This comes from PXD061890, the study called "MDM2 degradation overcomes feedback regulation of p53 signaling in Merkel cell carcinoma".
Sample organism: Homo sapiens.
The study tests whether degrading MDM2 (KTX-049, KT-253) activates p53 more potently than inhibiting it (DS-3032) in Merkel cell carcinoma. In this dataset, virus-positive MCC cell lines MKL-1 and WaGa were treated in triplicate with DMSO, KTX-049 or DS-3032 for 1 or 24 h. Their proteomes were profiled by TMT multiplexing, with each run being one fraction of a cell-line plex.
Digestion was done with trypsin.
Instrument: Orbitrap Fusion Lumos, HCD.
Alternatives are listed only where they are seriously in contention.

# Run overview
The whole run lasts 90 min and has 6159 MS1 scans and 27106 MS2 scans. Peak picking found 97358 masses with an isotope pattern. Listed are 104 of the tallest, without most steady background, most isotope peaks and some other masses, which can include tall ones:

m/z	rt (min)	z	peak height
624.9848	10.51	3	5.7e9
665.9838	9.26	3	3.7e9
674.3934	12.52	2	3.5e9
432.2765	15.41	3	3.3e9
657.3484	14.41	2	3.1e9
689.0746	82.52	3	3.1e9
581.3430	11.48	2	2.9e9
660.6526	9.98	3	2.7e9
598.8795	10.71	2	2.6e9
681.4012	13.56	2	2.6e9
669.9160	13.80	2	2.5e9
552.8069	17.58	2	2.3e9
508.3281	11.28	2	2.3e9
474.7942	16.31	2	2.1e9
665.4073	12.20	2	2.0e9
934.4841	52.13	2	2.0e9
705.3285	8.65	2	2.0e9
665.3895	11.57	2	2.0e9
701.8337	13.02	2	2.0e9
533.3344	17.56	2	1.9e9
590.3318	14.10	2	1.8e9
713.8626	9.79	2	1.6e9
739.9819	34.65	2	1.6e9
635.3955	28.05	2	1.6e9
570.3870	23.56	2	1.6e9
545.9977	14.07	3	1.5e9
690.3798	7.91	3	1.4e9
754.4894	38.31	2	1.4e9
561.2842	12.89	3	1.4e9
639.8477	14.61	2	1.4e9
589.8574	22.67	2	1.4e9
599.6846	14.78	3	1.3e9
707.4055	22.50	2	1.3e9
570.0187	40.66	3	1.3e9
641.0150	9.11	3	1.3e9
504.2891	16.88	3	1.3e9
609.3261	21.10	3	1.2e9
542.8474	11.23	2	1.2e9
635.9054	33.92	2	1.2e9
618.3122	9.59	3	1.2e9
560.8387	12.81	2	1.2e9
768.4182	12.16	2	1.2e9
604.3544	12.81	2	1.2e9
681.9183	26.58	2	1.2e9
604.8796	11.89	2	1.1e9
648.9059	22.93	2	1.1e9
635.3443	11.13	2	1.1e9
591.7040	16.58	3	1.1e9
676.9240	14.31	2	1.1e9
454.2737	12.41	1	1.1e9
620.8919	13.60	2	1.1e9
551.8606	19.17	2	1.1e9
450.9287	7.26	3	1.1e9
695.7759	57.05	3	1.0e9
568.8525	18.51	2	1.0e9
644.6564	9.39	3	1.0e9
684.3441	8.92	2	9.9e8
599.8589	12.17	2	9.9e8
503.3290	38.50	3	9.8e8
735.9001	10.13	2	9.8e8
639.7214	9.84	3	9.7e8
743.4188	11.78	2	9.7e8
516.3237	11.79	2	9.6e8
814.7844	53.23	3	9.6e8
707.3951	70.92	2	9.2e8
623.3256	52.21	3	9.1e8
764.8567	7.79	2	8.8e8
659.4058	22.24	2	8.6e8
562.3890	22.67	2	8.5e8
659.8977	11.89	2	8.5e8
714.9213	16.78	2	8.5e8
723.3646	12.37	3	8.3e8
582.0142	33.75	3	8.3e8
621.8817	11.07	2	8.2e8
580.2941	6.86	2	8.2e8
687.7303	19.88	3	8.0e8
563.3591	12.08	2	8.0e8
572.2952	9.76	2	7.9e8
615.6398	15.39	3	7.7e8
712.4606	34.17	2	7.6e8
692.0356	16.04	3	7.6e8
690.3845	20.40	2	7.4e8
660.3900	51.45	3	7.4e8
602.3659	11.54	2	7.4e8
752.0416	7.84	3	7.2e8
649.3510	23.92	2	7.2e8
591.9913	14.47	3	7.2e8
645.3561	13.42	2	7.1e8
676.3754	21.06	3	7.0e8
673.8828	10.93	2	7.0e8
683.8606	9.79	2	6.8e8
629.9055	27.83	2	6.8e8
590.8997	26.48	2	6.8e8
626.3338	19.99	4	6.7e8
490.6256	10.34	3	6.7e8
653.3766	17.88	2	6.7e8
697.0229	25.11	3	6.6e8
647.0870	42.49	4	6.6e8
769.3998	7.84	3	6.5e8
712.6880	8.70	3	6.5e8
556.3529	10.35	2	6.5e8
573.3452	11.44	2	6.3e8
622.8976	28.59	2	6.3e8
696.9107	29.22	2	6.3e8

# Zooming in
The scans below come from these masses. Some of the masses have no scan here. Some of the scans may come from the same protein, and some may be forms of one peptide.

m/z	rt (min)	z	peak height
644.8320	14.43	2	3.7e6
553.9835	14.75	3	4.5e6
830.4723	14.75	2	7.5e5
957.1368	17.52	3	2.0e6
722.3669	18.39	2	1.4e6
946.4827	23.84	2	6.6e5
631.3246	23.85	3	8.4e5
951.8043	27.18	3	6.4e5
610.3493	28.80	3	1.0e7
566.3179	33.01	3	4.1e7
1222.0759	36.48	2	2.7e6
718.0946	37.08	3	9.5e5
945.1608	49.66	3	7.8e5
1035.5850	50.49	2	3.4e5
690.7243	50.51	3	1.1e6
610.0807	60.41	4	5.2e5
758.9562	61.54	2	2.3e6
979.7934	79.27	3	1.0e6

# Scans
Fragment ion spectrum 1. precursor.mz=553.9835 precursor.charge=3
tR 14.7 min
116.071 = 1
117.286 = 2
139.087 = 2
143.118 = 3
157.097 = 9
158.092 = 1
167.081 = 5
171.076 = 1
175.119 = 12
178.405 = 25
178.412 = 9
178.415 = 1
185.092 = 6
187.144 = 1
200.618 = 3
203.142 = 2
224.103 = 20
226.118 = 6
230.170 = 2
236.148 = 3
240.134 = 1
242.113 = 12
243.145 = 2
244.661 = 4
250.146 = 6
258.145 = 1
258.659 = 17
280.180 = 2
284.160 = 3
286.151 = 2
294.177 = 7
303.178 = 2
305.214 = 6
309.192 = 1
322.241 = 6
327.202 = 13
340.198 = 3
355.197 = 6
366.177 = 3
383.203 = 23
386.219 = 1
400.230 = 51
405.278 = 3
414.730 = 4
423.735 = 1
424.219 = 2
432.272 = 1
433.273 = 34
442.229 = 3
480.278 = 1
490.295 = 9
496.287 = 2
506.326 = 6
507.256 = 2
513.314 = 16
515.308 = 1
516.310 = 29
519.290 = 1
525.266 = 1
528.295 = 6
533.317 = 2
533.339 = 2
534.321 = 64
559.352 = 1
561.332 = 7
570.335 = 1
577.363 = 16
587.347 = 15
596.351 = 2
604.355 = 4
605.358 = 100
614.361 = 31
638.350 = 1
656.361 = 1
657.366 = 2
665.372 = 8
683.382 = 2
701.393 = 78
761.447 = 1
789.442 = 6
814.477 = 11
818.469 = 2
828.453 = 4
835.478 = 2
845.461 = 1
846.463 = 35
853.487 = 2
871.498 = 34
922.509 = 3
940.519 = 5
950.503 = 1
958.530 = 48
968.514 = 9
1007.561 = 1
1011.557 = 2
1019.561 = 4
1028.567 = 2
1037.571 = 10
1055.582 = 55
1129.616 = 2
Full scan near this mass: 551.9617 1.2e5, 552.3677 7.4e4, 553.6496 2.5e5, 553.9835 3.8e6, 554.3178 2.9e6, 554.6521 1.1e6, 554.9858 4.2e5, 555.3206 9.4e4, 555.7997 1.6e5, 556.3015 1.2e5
Interpretation: [TMTpro]-QTAPSGLSTLPQR
Assignment confidence: 99%
Alternatives: none close
Source protein: Aurora kinase B (AURKB, Q96GD4)
Matched peaks: 605.358 = b3+; 701.393 = y6+; 534.321 = b2+; 1055.582 = y10+; 400.230 = y3+; 958.530 = y9+; 846.463 = b6+; 433.273 = b1+; 871.498 = y8+; 614.361 = y5+; 516.310 = b2-H2O+; 383.203 = y3-NH3+; 224.103 = internal-PSG-H2O; 513.314 = y4+; 577.363 = a3+; 587.347 = b3-H2O+; 175.119 = y1+; 242.113 = internal-PSG; 814.477 = y7+; 1037.571 = y10-H2O+; 157.097 = internal-PS-CO; 506.326 = a2+; 185.092 = internal-PS; 305.214 = whole tag; 789.442 = b5+; 528.295 = y10++; 355.197 = internal-PSGL; 226.118 = internal-PQ; 167.081 = internal-PS-H2O; 940.519 = y9-H2O+; 828.453 = b6-H2O+; 200.618 = y3++; 405.278 = a1+; 442.229 = internal-PSGLS; 683.382 = y6-H2O+; 818.469 = a6+; 1129.616 = b9-H2O+; 853.487 = y8-H2O+; 496.287 = y4-NH3+; 1028.567 = b8-H2O+; 286.151 = y2-NH3+; 303.178 = y2+; 596.351 = y5-H2O+; 258.145 = internal-SGL; 761.447 = a5+; 240.134 = internal-SGL-H2O; 519.290 = y10-H2O++; 158.092 = y1-NH3+

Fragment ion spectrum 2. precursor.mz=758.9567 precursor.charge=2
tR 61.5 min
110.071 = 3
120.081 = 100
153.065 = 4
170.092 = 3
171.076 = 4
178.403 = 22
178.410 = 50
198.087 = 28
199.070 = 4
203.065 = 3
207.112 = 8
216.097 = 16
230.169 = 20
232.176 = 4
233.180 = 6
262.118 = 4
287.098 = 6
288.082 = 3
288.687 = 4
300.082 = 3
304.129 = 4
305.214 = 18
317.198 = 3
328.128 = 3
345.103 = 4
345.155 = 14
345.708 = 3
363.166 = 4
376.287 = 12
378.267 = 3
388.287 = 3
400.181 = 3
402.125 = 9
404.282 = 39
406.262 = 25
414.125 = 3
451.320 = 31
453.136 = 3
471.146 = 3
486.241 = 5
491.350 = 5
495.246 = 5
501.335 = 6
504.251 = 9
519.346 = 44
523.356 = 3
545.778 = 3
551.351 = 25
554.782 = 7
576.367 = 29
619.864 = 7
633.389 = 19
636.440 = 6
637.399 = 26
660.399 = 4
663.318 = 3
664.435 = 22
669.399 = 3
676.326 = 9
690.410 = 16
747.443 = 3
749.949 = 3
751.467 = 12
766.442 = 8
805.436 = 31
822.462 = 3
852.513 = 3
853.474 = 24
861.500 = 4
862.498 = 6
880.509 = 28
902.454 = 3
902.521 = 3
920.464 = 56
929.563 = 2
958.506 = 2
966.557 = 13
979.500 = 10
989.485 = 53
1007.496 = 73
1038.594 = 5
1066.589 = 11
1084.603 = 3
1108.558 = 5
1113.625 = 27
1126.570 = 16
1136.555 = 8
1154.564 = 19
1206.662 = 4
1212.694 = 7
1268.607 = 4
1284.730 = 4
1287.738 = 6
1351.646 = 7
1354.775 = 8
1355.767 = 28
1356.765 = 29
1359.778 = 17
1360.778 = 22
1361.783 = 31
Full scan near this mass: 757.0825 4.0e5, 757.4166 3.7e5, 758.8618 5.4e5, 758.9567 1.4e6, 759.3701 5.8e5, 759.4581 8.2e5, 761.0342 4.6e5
Interpretation: [TMTpro]-VFLSEWK[TMTpro]
Assignment confidence: 99%
Alternatives: none close
Source protein: Protein O-mannose kinase (POMK, Q9H5K3)
Matched peaks: 120.081 = imm(F); 404.282 = b1+; 451.320 = y1+; 880.509 = b5+; 1113.625 = y6+; 637.399 = y2+; 551.351 = b2+; 853.474 = y4+; 664.435 = b3+; 305.214 = whole tag; 966.557 = y5+; 751.467 = b4+; 376.287 = a1+; 1066.589 = b6+; 766.442 = y3+; 862.498 = b5-H2O+; 636.440 = a3+; 1038.594 = a6+; 852.513 = a5+; 523.356 = a2+; 749.949 = p-H2O++

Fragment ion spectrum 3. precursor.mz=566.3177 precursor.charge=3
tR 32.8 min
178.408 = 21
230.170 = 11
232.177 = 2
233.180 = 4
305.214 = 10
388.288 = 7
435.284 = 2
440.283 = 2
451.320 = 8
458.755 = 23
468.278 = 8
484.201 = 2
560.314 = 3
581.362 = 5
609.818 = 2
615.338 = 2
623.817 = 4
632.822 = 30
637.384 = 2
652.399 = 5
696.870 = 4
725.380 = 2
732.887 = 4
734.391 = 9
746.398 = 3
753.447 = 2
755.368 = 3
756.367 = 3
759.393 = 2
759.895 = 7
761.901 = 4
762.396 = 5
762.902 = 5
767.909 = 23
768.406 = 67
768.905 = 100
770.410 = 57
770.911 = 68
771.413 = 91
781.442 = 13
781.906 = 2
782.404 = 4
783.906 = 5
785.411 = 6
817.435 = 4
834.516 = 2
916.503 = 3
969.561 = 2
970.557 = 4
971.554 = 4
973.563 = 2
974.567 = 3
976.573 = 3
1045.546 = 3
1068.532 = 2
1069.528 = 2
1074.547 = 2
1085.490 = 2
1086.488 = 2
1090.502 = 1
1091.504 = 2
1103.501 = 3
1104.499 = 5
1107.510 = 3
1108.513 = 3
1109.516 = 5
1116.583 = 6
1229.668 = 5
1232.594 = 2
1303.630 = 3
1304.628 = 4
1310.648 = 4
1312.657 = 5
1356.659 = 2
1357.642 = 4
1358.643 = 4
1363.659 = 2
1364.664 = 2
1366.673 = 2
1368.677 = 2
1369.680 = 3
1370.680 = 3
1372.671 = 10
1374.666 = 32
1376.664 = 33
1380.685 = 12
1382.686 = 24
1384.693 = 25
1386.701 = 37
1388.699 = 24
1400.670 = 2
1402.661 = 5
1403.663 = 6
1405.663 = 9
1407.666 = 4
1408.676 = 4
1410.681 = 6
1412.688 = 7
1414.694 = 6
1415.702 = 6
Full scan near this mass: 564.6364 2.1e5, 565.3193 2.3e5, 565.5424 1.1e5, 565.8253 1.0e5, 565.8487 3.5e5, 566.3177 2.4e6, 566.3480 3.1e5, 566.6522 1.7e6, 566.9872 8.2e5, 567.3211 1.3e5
Interpretation: [TMTpro]-YLAEVASGEK[TMTpro], carrying a sodium ion in place of a proton (+21.982 Da) at an undetermined site
Assignment confidence: 40%
Alternatives: anything else, 60%
Source protein: 14-3-3 protein eta (YWHAH, Q04917), if the peptide is right
Matched peaks: 458.755 = y6++; 781.442 = b4+; 305.214 = whole tag; 468.278 = b1+; 451.320 = y1+; 1116.583 = y8+; 581.362 = b2+; 1229.668 = y9+; 652.399 = b3+; 817.435 = y5+; 1045.546 = y7+; 916.503 = y6+; 746.398 = y4+; 560.314 = p-H2O+++; 615.338 = y9++; 440.283 = a1+; 753.447 = a4+

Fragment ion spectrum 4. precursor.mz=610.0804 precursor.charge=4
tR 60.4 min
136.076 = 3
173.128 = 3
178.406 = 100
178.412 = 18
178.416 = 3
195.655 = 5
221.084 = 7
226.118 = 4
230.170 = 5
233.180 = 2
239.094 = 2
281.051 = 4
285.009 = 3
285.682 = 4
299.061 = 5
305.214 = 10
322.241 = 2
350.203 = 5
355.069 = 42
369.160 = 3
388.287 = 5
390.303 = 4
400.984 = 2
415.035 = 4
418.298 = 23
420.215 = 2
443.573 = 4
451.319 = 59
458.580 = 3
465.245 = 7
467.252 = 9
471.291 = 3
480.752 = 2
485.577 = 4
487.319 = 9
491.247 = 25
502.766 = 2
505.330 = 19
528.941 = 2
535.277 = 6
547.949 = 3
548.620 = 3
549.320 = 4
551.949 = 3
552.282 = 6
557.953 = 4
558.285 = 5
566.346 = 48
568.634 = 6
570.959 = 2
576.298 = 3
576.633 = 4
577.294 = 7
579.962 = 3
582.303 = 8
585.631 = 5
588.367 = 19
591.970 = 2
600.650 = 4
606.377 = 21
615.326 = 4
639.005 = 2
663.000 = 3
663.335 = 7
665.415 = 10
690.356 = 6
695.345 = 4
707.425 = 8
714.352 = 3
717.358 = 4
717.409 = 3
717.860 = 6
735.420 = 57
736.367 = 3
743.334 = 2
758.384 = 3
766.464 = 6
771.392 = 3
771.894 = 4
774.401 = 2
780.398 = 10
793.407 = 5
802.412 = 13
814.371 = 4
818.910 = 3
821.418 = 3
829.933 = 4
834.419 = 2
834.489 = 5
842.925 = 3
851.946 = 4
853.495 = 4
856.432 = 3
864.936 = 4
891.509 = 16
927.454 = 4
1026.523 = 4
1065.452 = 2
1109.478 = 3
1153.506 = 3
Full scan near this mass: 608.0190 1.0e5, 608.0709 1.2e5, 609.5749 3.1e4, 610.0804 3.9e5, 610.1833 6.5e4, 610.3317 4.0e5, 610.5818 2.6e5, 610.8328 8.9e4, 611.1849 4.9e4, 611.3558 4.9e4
Interpretation: [TMTpro]-ISTEVGITNVDLSTVDK[TMTpro] plus a calcium ion in place of two protons (+37.947 Da), site not determined
Assignment confidence: 90%
Alternatives: none close
Source protein: Dolichyl-diphosphooligosaccharide--protein glycosyltransferase subunit 2 (RPN2, P04844)
Matched peaks: 451.319 = y1+; 735.420 = b4+; 566.346 = y2+; 418.298 = b1+; 606.377 = b3+; 588.367 = b3-H2O+; 505.330 = b2+; 891.509 = b6+; 802.412 = y12++; 305.214 = whole tag; 665.415 = y3+; 487.319 = b2-H2O+; 707.425 = a4+; 717.860 = y10++ isotope; 766.464 = y4+; 834.489 = b5+; 793.407 = y12-H2O++; 851.946 = y13++; 390.303 = a1+; 717.358 = y10++; 549.320 = y2-NH3+; 853.495 = y5+; 717.409 = b4-H2O+

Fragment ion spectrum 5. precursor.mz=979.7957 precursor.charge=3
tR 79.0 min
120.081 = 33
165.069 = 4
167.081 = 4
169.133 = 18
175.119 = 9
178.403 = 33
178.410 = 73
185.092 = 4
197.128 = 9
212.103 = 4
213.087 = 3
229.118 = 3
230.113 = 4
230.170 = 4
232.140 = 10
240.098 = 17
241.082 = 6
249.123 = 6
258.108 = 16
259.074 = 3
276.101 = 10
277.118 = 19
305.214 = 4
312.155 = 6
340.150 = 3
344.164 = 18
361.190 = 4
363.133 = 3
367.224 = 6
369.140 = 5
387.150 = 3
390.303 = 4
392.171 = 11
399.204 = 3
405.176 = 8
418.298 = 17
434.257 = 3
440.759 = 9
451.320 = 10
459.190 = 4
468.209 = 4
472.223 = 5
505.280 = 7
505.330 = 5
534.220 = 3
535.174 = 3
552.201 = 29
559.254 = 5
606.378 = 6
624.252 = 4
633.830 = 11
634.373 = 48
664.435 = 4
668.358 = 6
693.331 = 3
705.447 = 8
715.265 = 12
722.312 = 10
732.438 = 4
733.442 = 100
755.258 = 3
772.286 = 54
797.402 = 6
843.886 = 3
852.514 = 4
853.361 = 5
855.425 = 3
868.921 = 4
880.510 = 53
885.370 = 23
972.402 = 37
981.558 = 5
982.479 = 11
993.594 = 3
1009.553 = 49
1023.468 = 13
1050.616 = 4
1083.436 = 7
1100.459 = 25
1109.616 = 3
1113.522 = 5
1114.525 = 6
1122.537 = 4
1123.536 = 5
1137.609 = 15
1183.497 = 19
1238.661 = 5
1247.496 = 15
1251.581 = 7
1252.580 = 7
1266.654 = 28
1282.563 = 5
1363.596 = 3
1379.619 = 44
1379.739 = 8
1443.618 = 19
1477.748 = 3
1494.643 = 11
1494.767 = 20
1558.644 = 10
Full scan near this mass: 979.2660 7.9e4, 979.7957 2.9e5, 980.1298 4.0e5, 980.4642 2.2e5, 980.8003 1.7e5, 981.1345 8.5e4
Interpretation: [TMTpro]-LSEVFEQEIDPVM[Oxidation]QSLGYC[Carbamidomethyl]C[Carbamidomethyl]GR
Assignment confidence: 99%
Alternatives: none close
Source protein: Histone acetyltransferase p300 (EP300, Q09472)
Matched peaks: 733.442 = b4+; 772.286 = y6+; 880.510 = b5+; 1009.553 = b6+; 634.373 = b3+; 1379.619 = y12-CH4SO+; 972.402 = y8+; 120.081 = imm(F); 552.201 = y4+; 1266.654 = b8+; 1100.459 = y9+; 885.370 = y7+; 1494.767 = b10+; 1443.618 = y12+; 277.118 = internal-FE; 1183.497 = y10-CH4SO+; 169.133 = internal-PV-CO; 344.164 = internal-PVM[Oxidation]; 240.098 = internal-EQ-H2O; 418.298 = b1+; 258.108 = internal-EQ; 1137.609 = b7+; 1247.496 = y10+; 715.265 = y5+; 1494.643 = y13-CH4SO+; 392.171 = y3+; 276.101 = internal-M[Oxidation]Q; 1558.644 = y13+; 722.312 = y12++; 232.140 = y2+; 197.128 = internal-PV; 175.119 = y1+; 705.447 = a4+; 405.176 = internal-FEQ; 1379.739 = b9+; 1083.436 = y9-NH3+; 249.123 = internal-FE-CO; 312.155 = internal-DPV; 606.378 = a3+; 981.558 = a6+; 1238.661 = a8+; 472.223 = internal-PVM[Oxidation]Q; 369.140 = internal-EQE-H2O; 1282.563 = y11-CH4SO+; 505.330 = b2+; 559.254 = internal-PVM[Oxidation]QS; 305.214 = whole tag; 459.190 = internal-DPVM[Oxidation]; 230.113 = internal-EQ-CO; 852.514 = a5+; 624.252 = y10++; 185.092 = internal-DP-CO; 390.303 = a1+; 1477.748 = b10-NH3+; 363.133 = internal-M[Oxidation]QS; 534.220 = internal-FEQE; 535.174 = y4-NH3+; 1109.616 = a7+; 387.150 = internal-EQE; 229.118 = internal-EV; 213.087 = internal-DP; 755.258 = y6-NH3+

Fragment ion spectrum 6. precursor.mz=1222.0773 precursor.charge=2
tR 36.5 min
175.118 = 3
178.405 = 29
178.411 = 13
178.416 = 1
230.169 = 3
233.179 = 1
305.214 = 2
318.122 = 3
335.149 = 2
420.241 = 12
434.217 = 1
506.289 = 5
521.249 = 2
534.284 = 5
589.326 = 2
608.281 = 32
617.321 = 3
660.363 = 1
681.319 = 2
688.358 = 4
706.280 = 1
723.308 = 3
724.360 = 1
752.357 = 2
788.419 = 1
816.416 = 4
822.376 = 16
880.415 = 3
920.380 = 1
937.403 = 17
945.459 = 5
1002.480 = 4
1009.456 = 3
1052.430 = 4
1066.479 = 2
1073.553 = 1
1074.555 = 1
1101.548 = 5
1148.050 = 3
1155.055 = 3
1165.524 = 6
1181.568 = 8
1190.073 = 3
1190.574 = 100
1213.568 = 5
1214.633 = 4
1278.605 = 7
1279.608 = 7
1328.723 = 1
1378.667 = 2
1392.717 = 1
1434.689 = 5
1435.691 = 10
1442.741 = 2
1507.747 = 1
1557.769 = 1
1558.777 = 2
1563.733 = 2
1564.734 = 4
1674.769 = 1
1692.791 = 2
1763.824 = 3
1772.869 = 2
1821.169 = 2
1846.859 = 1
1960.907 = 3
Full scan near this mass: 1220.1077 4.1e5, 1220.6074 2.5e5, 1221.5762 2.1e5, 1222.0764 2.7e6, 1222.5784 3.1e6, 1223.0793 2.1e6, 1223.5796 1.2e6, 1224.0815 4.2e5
Interpretation: [TMTpro]-DNM[Oxidation]AQEGVILDDVDSSVC[Carbamidomethyl]R
Assignment confidence: 99%
Alternatives: none close
Source protein: N-terminal Xaa-Pro-Lys N-methyltransferase 1 (NTMT1, Q9BV86)
Matched peaks: 608.281 = y5+; 937.403 = y8+; 822.376 = y7+; 420.241 = b1+; 1279.608 = y11+ isotope; 1278.605 = y11+; 1165.524 = y10+; 506.289 = a2+; 1434.689 = y13+; 1101.548 = b8-CH4SO+; 534.284 = b2+; 945.459 = b6-CH4SO+; 1213.568 = p-NH3++; 1052.430 = y9+; 816.416 = b5-CH4SO+; 1214.633 = b9-CH4SO+; 688.358 = b4-CH4SO+; 1002.480 = b7-CH4SO+; 723.308 = y6+; 318.122 = y2-NH3+; 175.118 = y1+; 617.321 = b3-CH4SO+; 1190.073 = p-CH4SO++; 880.415 = b5+; 1009.456 = b6+; 752.357 = b4+; 521.249 = y4+; 681.319 = b3+; 335.149 = y2+; 1442.741 = b11-CH4SO+; 305.214 = whole tag; 1066.479 = b7+; 1563.733 = y14+; 434.217 = y3+; 1557.769 = b12-CH4SO+; 724.360 = a4+; 920.380 = y8-NH3+; 1674.769 = y15-NH3+; 706.280 = y6-NH3+

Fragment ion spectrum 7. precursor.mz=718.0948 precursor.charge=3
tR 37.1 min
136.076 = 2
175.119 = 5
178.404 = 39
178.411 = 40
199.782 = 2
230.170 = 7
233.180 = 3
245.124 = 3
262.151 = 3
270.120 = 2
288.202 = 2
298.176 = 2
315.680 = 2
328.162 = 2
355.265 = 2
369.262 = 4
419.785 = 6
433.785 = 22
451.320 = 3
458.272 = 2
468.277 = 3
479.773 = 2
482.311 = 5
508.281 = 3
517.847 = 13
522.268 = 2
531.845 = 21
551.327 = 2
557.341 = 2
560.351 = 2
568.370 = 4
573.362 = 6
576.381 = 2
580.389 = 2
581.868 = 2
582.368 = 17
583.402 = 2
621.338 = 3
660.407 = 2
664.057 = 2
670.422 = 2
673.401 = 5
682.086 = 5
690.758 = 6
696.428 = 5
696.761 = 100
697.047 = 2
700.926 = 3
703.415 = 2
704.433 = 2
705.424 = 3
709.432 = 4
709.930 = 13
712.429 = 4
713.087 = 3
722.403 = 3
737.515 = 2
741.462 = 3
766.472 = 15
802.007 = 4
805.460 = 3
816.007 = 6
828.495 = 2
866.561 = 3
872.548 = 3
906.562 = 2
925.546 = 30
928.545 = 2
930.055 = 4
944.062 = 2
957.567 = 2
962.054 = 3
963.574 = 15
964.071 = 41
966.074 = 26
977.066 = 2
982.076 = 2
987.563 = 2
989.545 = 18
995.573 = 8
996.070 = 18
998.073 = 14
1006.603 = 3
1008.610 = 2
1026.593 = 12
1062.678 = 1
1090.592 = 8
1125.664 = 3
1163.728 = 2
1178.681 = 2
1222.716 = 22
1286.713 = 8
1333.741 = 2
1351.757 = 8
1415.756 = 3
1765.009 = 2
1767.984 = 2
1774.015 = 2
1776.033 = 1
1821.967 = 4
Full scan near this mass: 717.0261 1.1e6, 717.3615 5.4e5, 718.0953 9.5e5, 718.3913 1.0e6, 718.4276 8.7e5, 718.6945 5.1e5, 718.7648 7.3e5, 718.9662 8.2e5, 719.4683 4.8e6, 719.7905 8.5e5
Interpretation: [TMTpro]-K[TMTpro]EPVTPSALVLM[Oxidation]SR
Assignment confidence: 99%
Alternatives: none close
Source protein: Aurora kinase B (AURKB, Q96GD4)
Matched peaks: 696.761 = p-CH4SO+++; 925.546 = y9-CH4SO+; 1222.716 = y12-CH4SO+; 433.785 = b2++; 531.845 = b4++; 989.545 = y9+; 582.368 = b5++; 766.472 = b9++; 709.930 = b8++; 1026.593 = y10-CH4SO+; 1351.757 = y13-CH4SO+; 1286.713 = y12+; 1090.592 = y10+; 816.007 = b10++; 573.362 = b5-H2O++; 175.119 = y1+; 482.311 = b3++; 369.262 = b1++; 741.462 = y7-CH4SO+; 700.926 = b8-H2O++; 866.561 = b2+; 805.460 = y7+; 1125.664 = y11-CH4SO+; 621.338 = y5+; 1415.756 = y13+; 262.151 = y2+; 245.124 = y2-NH3+; 872.548 = b11++; 458.272 = y4-CH4SO+; 737.515 = b1+; 522.268 = y4+; 298.176 = internal-PVT; 557.341 = y5-CH4SO+; 670.422 = y6-CH4SO+; 828.495 = y8-CH4SO+; 1163.728 = b5+; 1062.678 = b4+

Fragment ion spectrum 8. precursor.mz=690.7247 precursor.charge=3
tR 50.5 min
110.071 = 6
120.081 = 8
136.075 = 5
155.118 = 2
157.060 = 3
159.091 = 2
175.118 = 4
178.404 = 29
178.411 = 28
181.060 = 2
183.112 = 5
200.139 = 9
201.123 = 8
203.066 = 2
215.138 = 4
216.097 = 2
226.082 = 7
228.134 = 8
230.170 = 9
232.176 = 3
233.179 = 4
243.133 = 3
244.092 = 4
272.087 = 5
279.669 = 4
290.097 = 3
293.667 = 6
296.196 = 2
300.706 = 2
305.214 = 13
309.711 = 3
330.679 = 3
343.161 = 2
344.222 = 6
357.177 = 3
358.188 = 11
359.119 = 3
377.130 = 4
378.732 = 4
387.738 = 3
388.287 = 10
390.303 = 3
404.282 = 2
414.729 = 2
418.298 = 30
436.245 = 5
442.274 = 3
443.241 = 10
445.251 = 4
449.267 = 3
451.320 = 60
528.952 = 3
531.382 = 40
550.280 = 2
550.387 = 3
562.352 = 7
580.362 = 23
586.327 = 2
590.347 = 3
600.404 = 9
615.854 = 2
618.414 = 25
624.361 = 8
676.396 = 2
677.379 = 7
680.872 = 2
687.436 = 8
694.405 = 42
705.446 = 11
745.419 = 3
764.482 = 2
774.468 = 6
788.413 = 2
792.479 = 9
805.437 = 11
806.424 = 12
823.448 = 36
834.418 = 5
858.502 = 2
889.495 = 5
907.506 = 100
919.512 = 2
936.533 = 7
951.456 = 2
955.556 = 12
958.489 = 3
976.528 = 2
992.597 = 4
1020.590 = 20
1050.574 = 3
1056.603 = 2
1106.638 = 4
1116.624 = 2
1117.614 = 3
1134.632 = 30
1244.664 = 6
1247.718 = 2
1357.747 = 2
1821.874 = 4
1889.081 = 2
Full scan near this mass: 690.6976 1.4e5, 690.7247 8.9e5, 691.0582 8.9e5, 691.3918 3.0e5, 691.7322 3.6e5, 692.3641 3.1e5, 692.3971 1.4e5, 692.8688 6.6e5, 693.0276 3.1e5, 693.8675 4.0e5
Interpretation: [TMTpro]-LLSSSDLNIENEK[TMTpro]
Assignment confidence: 99%
Alternatives: none close
Source protein: Kelch-like protein 8 (KLHL8, Q9P2G9)
Matched peaks: 907.506 = b6+; 451.320 = y1+; 694.405 = y3+; 531.382 = b2+; 823.448 = y4+; 418.298 = b1+; 1134.632 = b8+; 618.414 = b3+; 580.362 = y2+; 1020.590 = b7+; 305.214 = whole tag; 806.424 = y4-NH3+; 705.446 = b4+; 805.437 = y4-H2O+; 200.139 = internal-LN-CO; 792.479 = b5+; 600.404 = b3-H2O+; 201.123 = internal-LS; 228.134 = internal-LN; 687.436 = b4-H2O+; 677.379 = y3-NH3+; 936.533 = y5+; 562.352 = y2-H2O+; 226.082 = internal-EN-H2O; 774.468 = b5-H2O+; 183.112 = internal-LS-H2O; 889.495 = b6-H2O+; 272.087 = internal-SSD-H2O; 215.138 = internal-IE-CO; 244.092 = internal-EN; 377.130 = internal-SSSD; 1106.638 = a8+; 992.597 = a7+; 390.303 = a1+; 357.177 = internal-NIE; 1117.614 = b8-NH3+; 243.133 = internal-IE; 290.097 = internal-SSD; 1050.574 = y6+; 1247.718 = b9+; 764.482 = a5+; 203.066 = internal-SD; 1116.624 = b8-H2O+; 216.097 = internal-EN-CO; 343.161 = internal-DLN; 919.512 = y5-NH3+; 676.396 = y3-H2O+
Looks chimeric with: [TMTpro]-SGHELGMTPLQELSLR, 3+, precursor 691.38. Ions: 175.118 = y1+; 449.267 = b2+; 586.327 = b3+; 745.419 = y6+; 858.502 = y7+; 955.556 = y8+; 1056.603 = y9+; 1244.664 = y11+; 1357.747 = y12+

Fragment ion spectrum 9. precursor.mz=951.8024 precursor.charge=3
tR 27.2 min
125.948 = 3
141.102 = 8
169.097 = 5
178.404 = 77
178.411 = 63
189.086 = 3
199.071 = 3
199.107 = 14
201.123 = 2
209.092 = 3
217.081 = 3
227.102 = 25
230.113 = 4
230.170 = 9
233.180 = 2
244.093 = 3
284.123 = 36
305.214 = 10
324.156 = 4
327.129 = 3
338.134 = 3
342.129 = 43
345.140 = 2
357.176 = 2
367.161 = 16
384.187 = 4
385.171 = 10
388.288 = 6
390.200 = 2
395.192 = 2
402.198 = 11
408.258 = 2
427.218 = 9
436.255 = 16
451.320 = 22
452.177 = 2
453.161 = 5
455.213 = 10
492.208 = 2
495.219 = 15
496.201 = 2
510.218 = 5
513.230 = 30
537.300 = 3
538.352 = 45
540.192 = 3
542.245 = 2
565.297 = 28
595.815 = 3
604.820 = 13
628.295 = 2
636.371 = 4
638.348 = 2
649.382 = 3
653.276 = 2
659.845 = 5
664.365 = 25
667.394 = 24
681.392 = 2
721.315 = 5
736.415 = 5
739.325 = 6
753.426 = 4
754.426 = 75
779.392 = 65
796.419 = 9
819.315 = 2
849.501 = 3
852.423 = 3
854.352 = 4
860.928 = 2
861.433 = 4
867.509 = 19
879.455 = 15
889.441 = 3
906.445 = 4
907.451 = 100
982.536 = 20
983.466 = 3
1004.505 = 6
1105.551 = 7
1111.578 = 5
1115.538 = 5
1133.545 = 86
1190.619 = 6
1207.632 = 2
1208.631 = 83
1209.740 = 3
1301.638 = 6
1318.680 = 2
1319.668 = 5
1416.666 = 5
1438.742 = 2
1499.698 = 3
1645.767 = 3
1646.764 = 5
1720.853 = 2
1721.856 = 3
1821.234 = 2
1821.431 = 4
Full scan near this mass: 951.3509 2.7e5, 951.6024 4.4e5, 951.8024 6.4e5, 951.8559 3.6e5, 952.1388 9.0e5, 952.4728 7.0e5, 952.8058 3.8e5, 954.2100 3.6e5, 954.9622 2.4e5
Interpretation: [TMTpro]-MEVDQPEPADTQPEDISESK[TMTpro]
Assignment confidence: 99%
Alternatives: none close
Source protein: Histone acetyltransferase p300 (EP300, Q09472)
Matched peaks: 907.451 = b5+; 1133.545 = b7+; 1208.631 = y8+; 754.426 = y4+; 779.392 = b4+; 538.352 = y2+; 342.129 = internal-PED; 284.123 = internal-PAD; 513.230 = internal-PADTQ; 565.297 = b2+; 664.365 = b3+; 227.102 = internal-PE; 667.394 = y3+; 451.320 = y1+; 982.536 = y6+; 867.509 = y5+; 436.255 = b1+; 879.455 = a5+; 199.107 = internal-PE-CO; 604.820 = y8++; 305.214 = whole tag; 385.171 = internal-PADT; 455.213 = internal-PEDI; 141.102 = internal-PA-CO; 1105.551 = a7+; 1190.619 = y8-H2O+; 1301.638 = b9+; 1004.505 = b6+; 1111.578 = y7+; 1319.668 = y9-NH3+; 1416.666 = b10+; 1646.764 = b12+ isotope; 659.845 = y9-H2O++; 510.218 = internal-PEPAD; 1115.538 = b7-H2O+; 169.097 = internal-PA; 736.415 = y4-H2O+; 636.371 = a3+; 324.156 = internal-PEP; 861.433 = y13++ isotope; 230.113 = internal-TQ; 1721.856 = y13+ isotope; 852.423 = y13-NH3++; 199.071 = internal-DT-H2O; 327.129 = internal-DTQ-H2O; 189.086 = internal-DT-CO; 649.382 = y3-H2O+; 244.093 = internal-DQ; 595.815 = y8-H2O++; 889.441 = b5-H2O+; 537.300 = a2+; 1645.767 = b12+; 209.092 = internal-PE-H2O; 217.081 = internal-DT; 849.501 = y5-H2O+; 1499.698 = b11-H2O+; 860.928 = y13++; 201.123 = internal-IS; 1720.853 = y13+; 408.258 = a1+; 395.192 = internal-PEPA; 345.140 = internal-DTQ; 542.245 = internal-PEDIS; 1318.680 = y9-H2O+

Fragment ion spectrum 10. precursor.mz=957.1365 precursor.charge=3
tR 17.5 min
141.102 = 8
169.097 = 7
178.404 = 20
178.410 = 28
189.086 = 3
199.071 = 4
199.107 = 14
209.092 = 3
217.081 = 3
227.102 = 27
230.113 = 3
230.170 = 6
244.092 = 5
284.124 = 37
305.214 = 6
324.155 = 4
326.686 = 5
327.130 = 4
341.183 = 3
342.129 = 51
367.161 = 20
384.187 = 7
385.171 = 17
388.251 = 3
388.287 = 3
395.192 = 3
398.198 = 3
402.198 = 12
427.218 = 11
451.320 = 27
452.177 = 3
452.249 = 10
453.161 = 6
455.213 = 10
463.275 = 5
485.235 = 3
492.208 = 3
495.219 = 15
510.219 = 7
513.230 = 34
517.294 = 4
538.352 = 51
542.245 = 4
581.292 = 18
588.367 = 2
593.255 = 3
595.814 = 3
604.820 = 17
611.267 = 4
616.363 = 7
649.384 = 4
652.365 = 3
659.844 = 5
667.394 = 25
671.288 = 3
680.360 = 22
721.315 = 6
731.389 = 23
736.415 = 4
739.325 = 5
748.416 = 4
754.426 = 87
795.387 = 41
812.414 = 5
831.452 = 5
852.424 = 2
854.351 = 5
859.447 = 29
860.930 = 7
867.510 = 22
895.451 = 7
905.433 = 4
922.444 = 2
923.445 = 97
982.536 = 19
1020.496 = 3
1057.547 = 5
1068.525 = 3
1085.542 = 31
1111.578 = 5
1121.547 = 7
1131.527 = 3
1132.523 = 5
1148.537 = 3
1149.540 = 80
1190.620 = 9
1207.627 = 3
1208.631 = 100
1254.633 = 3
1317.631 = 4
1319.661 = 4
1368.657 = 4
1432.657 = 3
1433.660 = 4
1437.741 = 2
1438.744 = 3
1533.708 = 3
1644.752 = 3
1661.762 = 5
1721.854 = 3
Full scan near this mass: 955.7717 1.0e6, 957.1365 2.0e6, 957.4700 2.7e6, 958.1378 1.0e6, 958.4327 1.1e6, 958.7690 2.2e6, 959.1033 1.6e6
Against scan 9, this peptide measures about 16.00 Da heavier. The peaks in common include that scan's y3+, y4+, y5+, y6+, y7+, y8+, y8++ and y13++. Moved by the same mass: that scan's b1+ to 452.249, b2+ to 581.292, b3+ to 680.360, b4+ to 795.387, b5+ to 923.445.
Interpretation: [TMTpro]-M[Oxidation]EVDQPEPADTQPEDISESK[TMTpro]
Assignment confidence: 99%
Alternatives: none close
Source protein: Histone acetyltransferase p300 (EP300, Q09472)
Matched peaks: 1208.631 = y8+; 923.445 = b5+; 754.426 = y4+; 1149.540 = b7+; 538.352 = y2+; 342.129 = internal-PED; 795.387 = b4+; 284.124 = internal-PAD; 513.230 = internal-PADTQ; 1085.542 = b7-CH4SO+; 859.447 = b5-CH4SO+; 227.102 = internal-PE; 451.320 = y1+; 667.394 = y3+; 731.389 = b4-CH4SO+; 867.510 = y5+; 680.360 = b3+; 982.536 = y6+; 581.292 = b2+; 604.820 = y8++; 385.171 = internal-PADT; 199.107 = internal-PE-CO; 455.213 = internal-PEDI; 452.249 = b1+; 1190.620 = y8-H2O+; 141.102 = internal-PA-CO; 860.930 = y13++; 1121.547 = a7+; 895.451 = a5+; 510.219 = internal-PEPAD; 169.097 = internal-PA; 616.363 = b3-CH4SO+; 305.214 = whole tag; 1661.762 = b12+; 659.844 = y9-H2O++; 1111.578 = y7+; 1132.523 = b7-NH3+; 244.092 = internal-DQ; 1319.661 = y9-NH3+; 542.245 = internal-PEDIS; 649.384 = y3-H2O+; 736.415 = y4-H2O+; 905.433 = b5-H2O+; 1317.631 = b9+; 517.294 = b2-CH4SO+; 199.071 = internal-DT-H2O; 1433.660 = b10+ isotope; 324.155 = internal-PEP; 611.267 = internal-PEPADT; 1368.657 = b10-CH4SO+; 230.113 = internal-TQ; 395.192 = internal-PEPA; 217.081 = internal-DT; 652.365 = a3+; 595.814 = y8-H2O++; 1131.527 = b7-H2O+; 1020.496 = b6+; 1432.657 = b10+; 209.092 = internal-PE-H2O; 1533.708 = b11+; 189.086 = internal-DT-CO; 1438.744 = y10+ isotope; 671.288 = internal-PEDISE; 852.424 = y13-NH3++; 1437.741 = y10+

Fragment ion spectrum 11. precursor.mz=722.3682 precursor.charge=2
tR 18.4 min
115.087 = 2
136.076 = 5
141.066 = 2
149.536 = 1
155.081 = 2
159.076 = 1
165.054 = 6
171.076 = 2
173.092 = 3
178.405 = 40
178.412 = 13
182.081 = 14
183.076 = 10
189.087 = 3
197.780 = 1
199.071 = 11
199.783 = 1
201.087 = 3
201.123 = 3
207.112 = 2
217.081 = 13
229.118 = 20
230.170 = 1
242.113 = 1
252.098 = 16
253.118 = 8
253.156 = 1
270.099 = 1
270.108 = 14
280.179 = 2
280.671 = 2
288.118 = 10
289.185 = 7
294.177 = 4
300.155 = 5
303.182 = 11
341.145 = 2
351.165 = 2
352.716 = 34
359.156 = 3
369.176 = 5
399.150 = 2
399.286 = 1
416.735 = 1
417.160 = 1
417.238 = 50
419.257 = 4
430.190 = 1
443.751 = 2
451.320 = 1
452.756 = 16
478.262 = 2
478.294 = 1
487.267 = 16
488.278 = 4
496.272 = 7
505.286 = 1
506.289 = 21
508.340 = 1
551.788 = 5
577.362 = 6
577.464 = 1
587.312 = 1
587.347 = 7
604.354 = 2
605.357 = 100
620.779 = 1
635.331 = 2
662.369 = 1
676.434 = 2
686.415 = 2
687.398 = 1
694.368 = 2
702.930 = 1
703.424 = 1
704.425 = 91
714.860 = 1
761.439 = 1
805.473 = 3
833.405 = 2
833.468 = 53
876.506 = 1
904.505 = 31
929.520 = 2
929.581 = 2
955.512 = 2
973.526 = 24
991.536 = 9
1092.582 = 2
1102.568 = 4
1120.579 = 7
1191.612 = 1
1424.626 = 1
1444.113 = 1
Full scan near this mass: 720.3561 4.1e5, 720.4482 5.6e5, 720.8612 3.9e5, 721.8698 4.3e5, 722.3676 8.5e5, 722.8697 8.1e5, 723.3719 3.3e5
Interpretation: [TMTpro]-NSVVEASEAAY
Assignment confidence: 99%
Alternatives: none close
Source protein: 14-3-3 protein eta (YWHAH, Q04917)
Matched peaks: 605.357 = b3+; 704.425 = b4+; 833.468 = b5+; 904.505 = b6+; 973.526 = b7-H2O+; 506.289 = b2+; 229.118 = internal-VE; 182.081 = y1+; 270.108 = internal-EAS-H2O; 217.081 = internal-SE; 199.071 = internal-SE-H2O; 183.076 = internal-EA-H2O; 288.118 = internal-EAS; 991.536 = b7+; 253.118 = y2+; 1120.579 = b8+; 587.347 = b3-H2O+; 577.362 = a3+; 136.076 = imm(Y); 300.155 = internal-VEA; 488.278 = b2-H2O+; 1102.568 = b8-H2O+; 419.257 = b1+; 201.087 = internal-EA; 173.092 = internal-EA-CO; 201.123 = internal-VE-CO; 359.156 = internal-ASEA; 189.087 = internal-SE-CO; 805.473 = a5+; 676.434 = a4+; 141.066 = internal-AS-H2O; 686.415 = b4-H2O+; 1092.582 = a8+; 876.506 = a6+; 1191.612 = b9+; 159.076 = internal-AS; 417.160 = internal-EASE; 478.294 = a2+; 687.398 = b4-NH3+

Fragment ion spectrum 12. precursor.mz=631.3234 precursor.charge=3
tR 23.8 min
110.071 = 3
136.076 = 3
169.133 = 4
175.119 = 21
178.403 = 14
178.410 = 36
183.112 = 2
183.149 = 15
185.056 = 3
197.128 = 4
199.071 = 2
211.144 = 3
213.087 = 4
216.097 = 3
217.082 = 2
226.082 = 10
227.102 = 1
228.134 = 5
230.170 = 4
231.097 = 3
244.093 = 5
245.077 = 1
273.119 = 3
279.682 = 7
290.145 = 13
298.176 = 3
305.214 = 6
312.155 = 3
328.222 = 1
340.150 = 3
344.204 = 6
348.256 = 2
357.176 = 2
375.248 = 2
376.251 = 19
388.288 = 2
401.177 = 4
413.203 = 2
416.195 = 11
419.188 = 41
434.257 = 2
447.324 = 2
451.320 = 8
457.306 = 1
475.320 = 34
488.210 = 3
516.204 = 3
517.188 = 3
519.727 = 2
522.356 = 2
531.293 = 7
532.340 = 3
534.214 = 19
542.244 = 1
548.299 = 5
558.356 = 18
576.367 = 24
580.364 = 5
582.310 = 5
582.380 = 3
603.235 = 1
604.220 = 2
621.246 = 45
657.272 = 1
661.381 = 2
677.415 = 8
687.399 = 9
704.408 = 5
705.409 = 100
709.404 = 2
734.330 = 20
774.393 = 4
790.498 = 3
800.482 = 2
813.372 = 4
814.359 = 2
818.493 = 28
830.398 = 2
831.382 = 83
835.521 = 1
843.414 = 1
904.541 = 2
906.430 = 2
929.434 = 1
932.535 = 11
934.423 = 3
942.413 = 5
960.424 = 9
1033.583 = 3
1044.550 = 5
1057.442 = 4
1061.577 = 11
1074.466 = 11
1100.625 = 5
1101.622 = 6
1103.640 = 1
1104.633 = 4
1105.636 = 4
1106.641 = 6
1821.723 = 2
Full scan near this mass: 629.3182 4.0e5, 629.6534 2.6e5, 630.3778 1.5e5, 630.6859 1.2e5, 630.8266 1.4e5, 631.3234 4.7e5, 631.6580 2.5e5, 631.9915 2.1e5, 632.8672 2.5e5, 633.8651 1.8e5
Interpretation: [TMTpro]-AVTELNEPLSN[Deamidated]EDR
Assignment confidence: 99%
Alternatives: none close
Source protein: 14-3-3 protein eta (YWHAH, Q04917)
Matched peaks: 705.409 = b4+; 831.382 = y7+; 621.246 = y5+; 419.188 = y3+; 475.320 = b2+; 818.493 = b5+; 576.367 = b3+; 175.119 = y1+; 734.330 = y6+; 376.251 = b1+; 534.214 = y4+; 558.356 = b3-H2O+; 183.149 = internal-PL-CO; 290.145 = y2+; 932.535 = b6+; 1074.466 = y9+; 416.195 = y7++; 1061.577 = b7+; 226.082 = internal-NE-H2O; 687.399 = b4-H2O+; 960.424 = y8+; 677.415 = a4+; 305.214 = whole tag; 228.134 = internal-LN; 1044.550 = b7-NH3+; 244.093 = internal-NE; 942.413 = y8-H2O+; 401.177 = y3-H2O+; 813.372 = y7-H2O+; 1057.442 = y9-NH3+; 213.087 = internal-TE-H2O; 298.176 = internal-PLS; 517.188 = y4-NH3+; 231.097 = internal-TE; 790.498 = a5+; 516.204 = y4-H2O+; 211.144 = internal-PL; 216.097 = internal-NE-CO; 273.119 = y2-NH3+; 1033.583 = a7+; 814.359 = y7-NH3+; 904.541 = a6+; 348.256 = a1+; 357.176 = internal-ELN; 447.324 = a2+; 217.082 = internal-N[Deamidated]E-CO; 604.220 = y5-NH3+; 413.203 = internal-PLSN[Deamidated]; 800.482 = b5-H2O+; 227.102 = internal-EP; 603.235 = y5-H2O+; 457.306 = b2-H2O+; 245.077 = internal-N[Deamidated]E; 542.244 = internal-PLSN[Deamidated]E; 657.272 = internal-PLSN[Deamidated]ED

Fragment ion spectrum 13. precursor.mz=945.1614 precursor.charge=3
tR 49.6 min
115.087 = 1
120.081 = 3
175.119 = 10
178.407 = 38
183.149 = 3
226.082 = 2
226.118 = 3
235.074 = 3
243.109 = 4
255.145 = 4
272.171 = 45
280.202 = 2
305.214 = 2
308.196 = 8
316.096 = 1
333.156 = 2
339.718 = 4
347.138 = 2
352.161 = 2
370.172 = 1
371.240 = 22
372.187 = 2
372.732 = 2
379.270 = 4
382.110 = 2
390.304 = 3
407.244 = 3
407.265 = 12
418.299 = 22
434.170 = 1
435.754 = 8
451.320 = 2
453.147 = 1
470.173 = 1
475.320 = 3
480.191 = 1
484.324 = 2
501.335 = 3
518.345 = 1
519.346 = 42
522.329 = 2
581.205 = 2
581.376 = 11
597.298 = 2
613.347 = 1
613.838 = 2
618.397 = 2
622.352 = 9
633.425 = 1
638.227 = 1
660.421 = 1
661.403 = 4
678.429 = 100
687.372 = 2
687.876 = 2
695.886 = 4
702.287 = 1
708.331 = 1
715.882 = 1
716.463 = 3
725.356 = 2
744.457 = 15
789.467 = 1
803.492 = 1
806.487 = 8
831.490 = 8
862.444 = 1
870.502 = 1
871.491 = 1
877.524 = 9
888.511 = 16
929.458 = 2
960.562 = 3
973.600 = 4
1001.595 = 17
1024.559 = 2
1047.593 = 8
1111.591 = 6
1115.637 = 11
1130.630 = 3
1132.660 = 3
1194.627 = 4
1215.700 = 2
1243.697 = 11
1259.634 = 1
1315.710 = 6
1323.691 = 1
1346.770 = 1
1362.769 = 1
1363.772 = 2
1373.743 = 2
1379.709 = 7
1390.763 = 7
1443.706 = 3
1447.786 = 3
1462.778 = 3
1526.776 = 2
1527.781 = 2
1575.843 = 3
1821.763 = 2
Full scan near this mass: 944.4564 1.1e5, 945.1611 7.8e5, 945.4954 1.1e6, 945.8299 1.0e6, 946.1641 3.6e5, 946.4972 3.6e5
Interpretation: [TMTpro]-ITPQSGLNQFGQM[Oxidation]SM[Oxidation]AQPPIVPR
Assignment confidence: 99%
Alternatives: none close
Source protein: Histone acetyltransferase p300 (EP300, Q09472)
Matched peaks: 678.429 = y6+; 272.171 = y2+; 519.346 = b2+; 371.240 = y3+; 418.299 = b1+; 1001.595 = b7+; 888.511 = b6+; 744.457 = b4+; 407.265 = internal-PPIV; 581.376 = y5+; 1115.637 = b8+; 1243.697 = b9+; 175.119 = y1+; 877.524 = y8+; 1047.593 = y10-CH4SO+; 806.487 = y7+; 831.490 = b5+; 308.196 = internal-PPI; 1379.709 = y13-CH4SO+; 1390.763 = b10+; 1111.591 = y10+; 973.600 = a7+; 1194.627 = y11-CH4SO+; 255.145 = y2-NH3+; 339.718 = y6++; 243.109 = internal-NQ; 661.403 = y6-NH3+; 390.304 = a1+; 120.081 = imm(F); 1575.843 = b12+; 226.118 = internal-PQ; 1443.706 = y13+; 960.562 = y9-CH4SO+; 501.335 = b2-H2O+; 235.074 = internal-M[Oxidation]S; 716.463 = a4+; 1447.786 = b11+; 1024.559 = y9+; 1527.781 = y14-CH4SO+ isotope; 1526.776 = y14-CH4SO+; 305.214 = whole tag; 1373.743 = b10-NH3+; 1215.700 = a9+; 484.324 = y4+; 1363.772 = a10+ isotope; 382.110 = internal-M[Oxidation]SM[Oxidation]; 347.138 = internal-M[Oxidation]AQ; 333.156 = internal-QFG; 597.298 = internal-PQSGLN; 372.187 = internal-SGLN; 870.502 = b6-H2O+; 871.491 = b6-NH3+; 453.147 = internal-M[Oxidation]SM[Oxidation]A; 803.492 = a5+; 1362.769 = a10+; 370.172 = internal-PQSG; 434.170 = internal-SM[Oxidation]AQ; 480.191 = internal-FGQM[Oxidation]; 789.467 = y7-NH3+

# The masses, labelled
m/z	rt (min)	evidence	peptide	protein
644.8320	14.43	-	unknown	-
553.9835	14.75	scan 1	[TMTpro]-QTAPSGLSTLPQR	AURKB
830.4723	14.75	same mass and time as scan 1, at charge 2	[TMTpro]-QTAPSGLSTLPQR	AURKB
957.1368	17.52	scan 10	[TMTpro]-M[Oxidation]EVDQPEPADTQPEDISESK[TMTpro]	EP300
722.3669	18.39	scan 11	[TMTpro]-NSVVEASEAAY	YWHAH
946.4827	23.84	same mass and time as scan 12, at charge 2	[TMTpro]-AVTELNEPLSN[Deamidated]EDR	YWHAH
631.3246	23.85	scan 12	[TMTpro]-AVTELNEPLSN[Deamidated]EDR	YWHAH
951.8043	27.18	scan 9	[TMTpro]-MEVDQPEPADTQPEDISESK[TMTpro]	EP300
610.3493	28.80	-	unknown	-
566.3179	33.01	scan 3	[TMTpro]-YLAEVASGEK[TMTpro] plus a sodium ion in place of a proton (+21.982 Da), site not determined (only a guess)	YWHAH, if the peptide is right
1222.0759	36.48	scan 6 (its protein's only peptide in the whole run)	[TMTpro]-DNM[Oxidation]AQEGVILDDVDSSVC[Carbamidomethyl]R	NTMT1 (rests on one peptide)
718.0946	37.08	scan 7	[TMTpro]-K[TMTpro]EPVTPSALVLM[Oxidation]SR	AURKB
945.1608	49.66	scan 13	[TMTpro]-ITPQSGLNQFGQM[Oxidation]SM[Oxidation]AQPPIVPR	EP300
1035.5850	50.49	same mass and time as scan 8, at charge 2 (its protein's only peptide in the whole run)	[TMTpro]-LLSSSDLNIENEK[TMTpro]	KLHL8 (rests on one peptide)
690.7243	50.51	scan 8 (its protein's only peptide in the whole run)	[TMTpro]-LLSSSDLNIENEK[TMTpro]	KLHL8 (rests on one peptide)
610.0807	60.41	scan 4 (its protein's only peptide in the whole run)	[TMTpro]-ISTEVGITNVDLSTVDK[TMTpro], carrying a calcium ion in place of two protons (+37.947 Da) at an undetermined site	RPN2 (rests on one peptide)
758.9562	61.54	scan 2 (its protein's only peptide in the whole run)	[TMTpro]-VFLSEWK[TMTpro]	POMK (rests on one peptide)
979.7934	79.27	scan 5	[TMTpro]-LSEVFEQEIDPVM[Oxidation]QSLGYC[Carbamidomethyl]C[Carbamidomethyl]GR	EP300

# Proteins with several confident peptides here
- Scans 1 and 7: 2 peptides of Aurora kinase B (AURKB, Q96GD4). These scans cover residues 15-27 and 31-44 of its 344 residues.
- Scans 5, 9, 10 and 13: 3 peptides of Histone acetyltransferase p300 (EP300, Q09472). These scans cover residues 706-728, 982-1001 and 1145-1166 of its 2414 residues.
- Scans 11 and 12: 2 peptides of 14-3-3 protein eta (YWHAH, Q04917). These scans cover residues 29-42 and 144-154 of its 246 residues. Scan 3 may belong here too.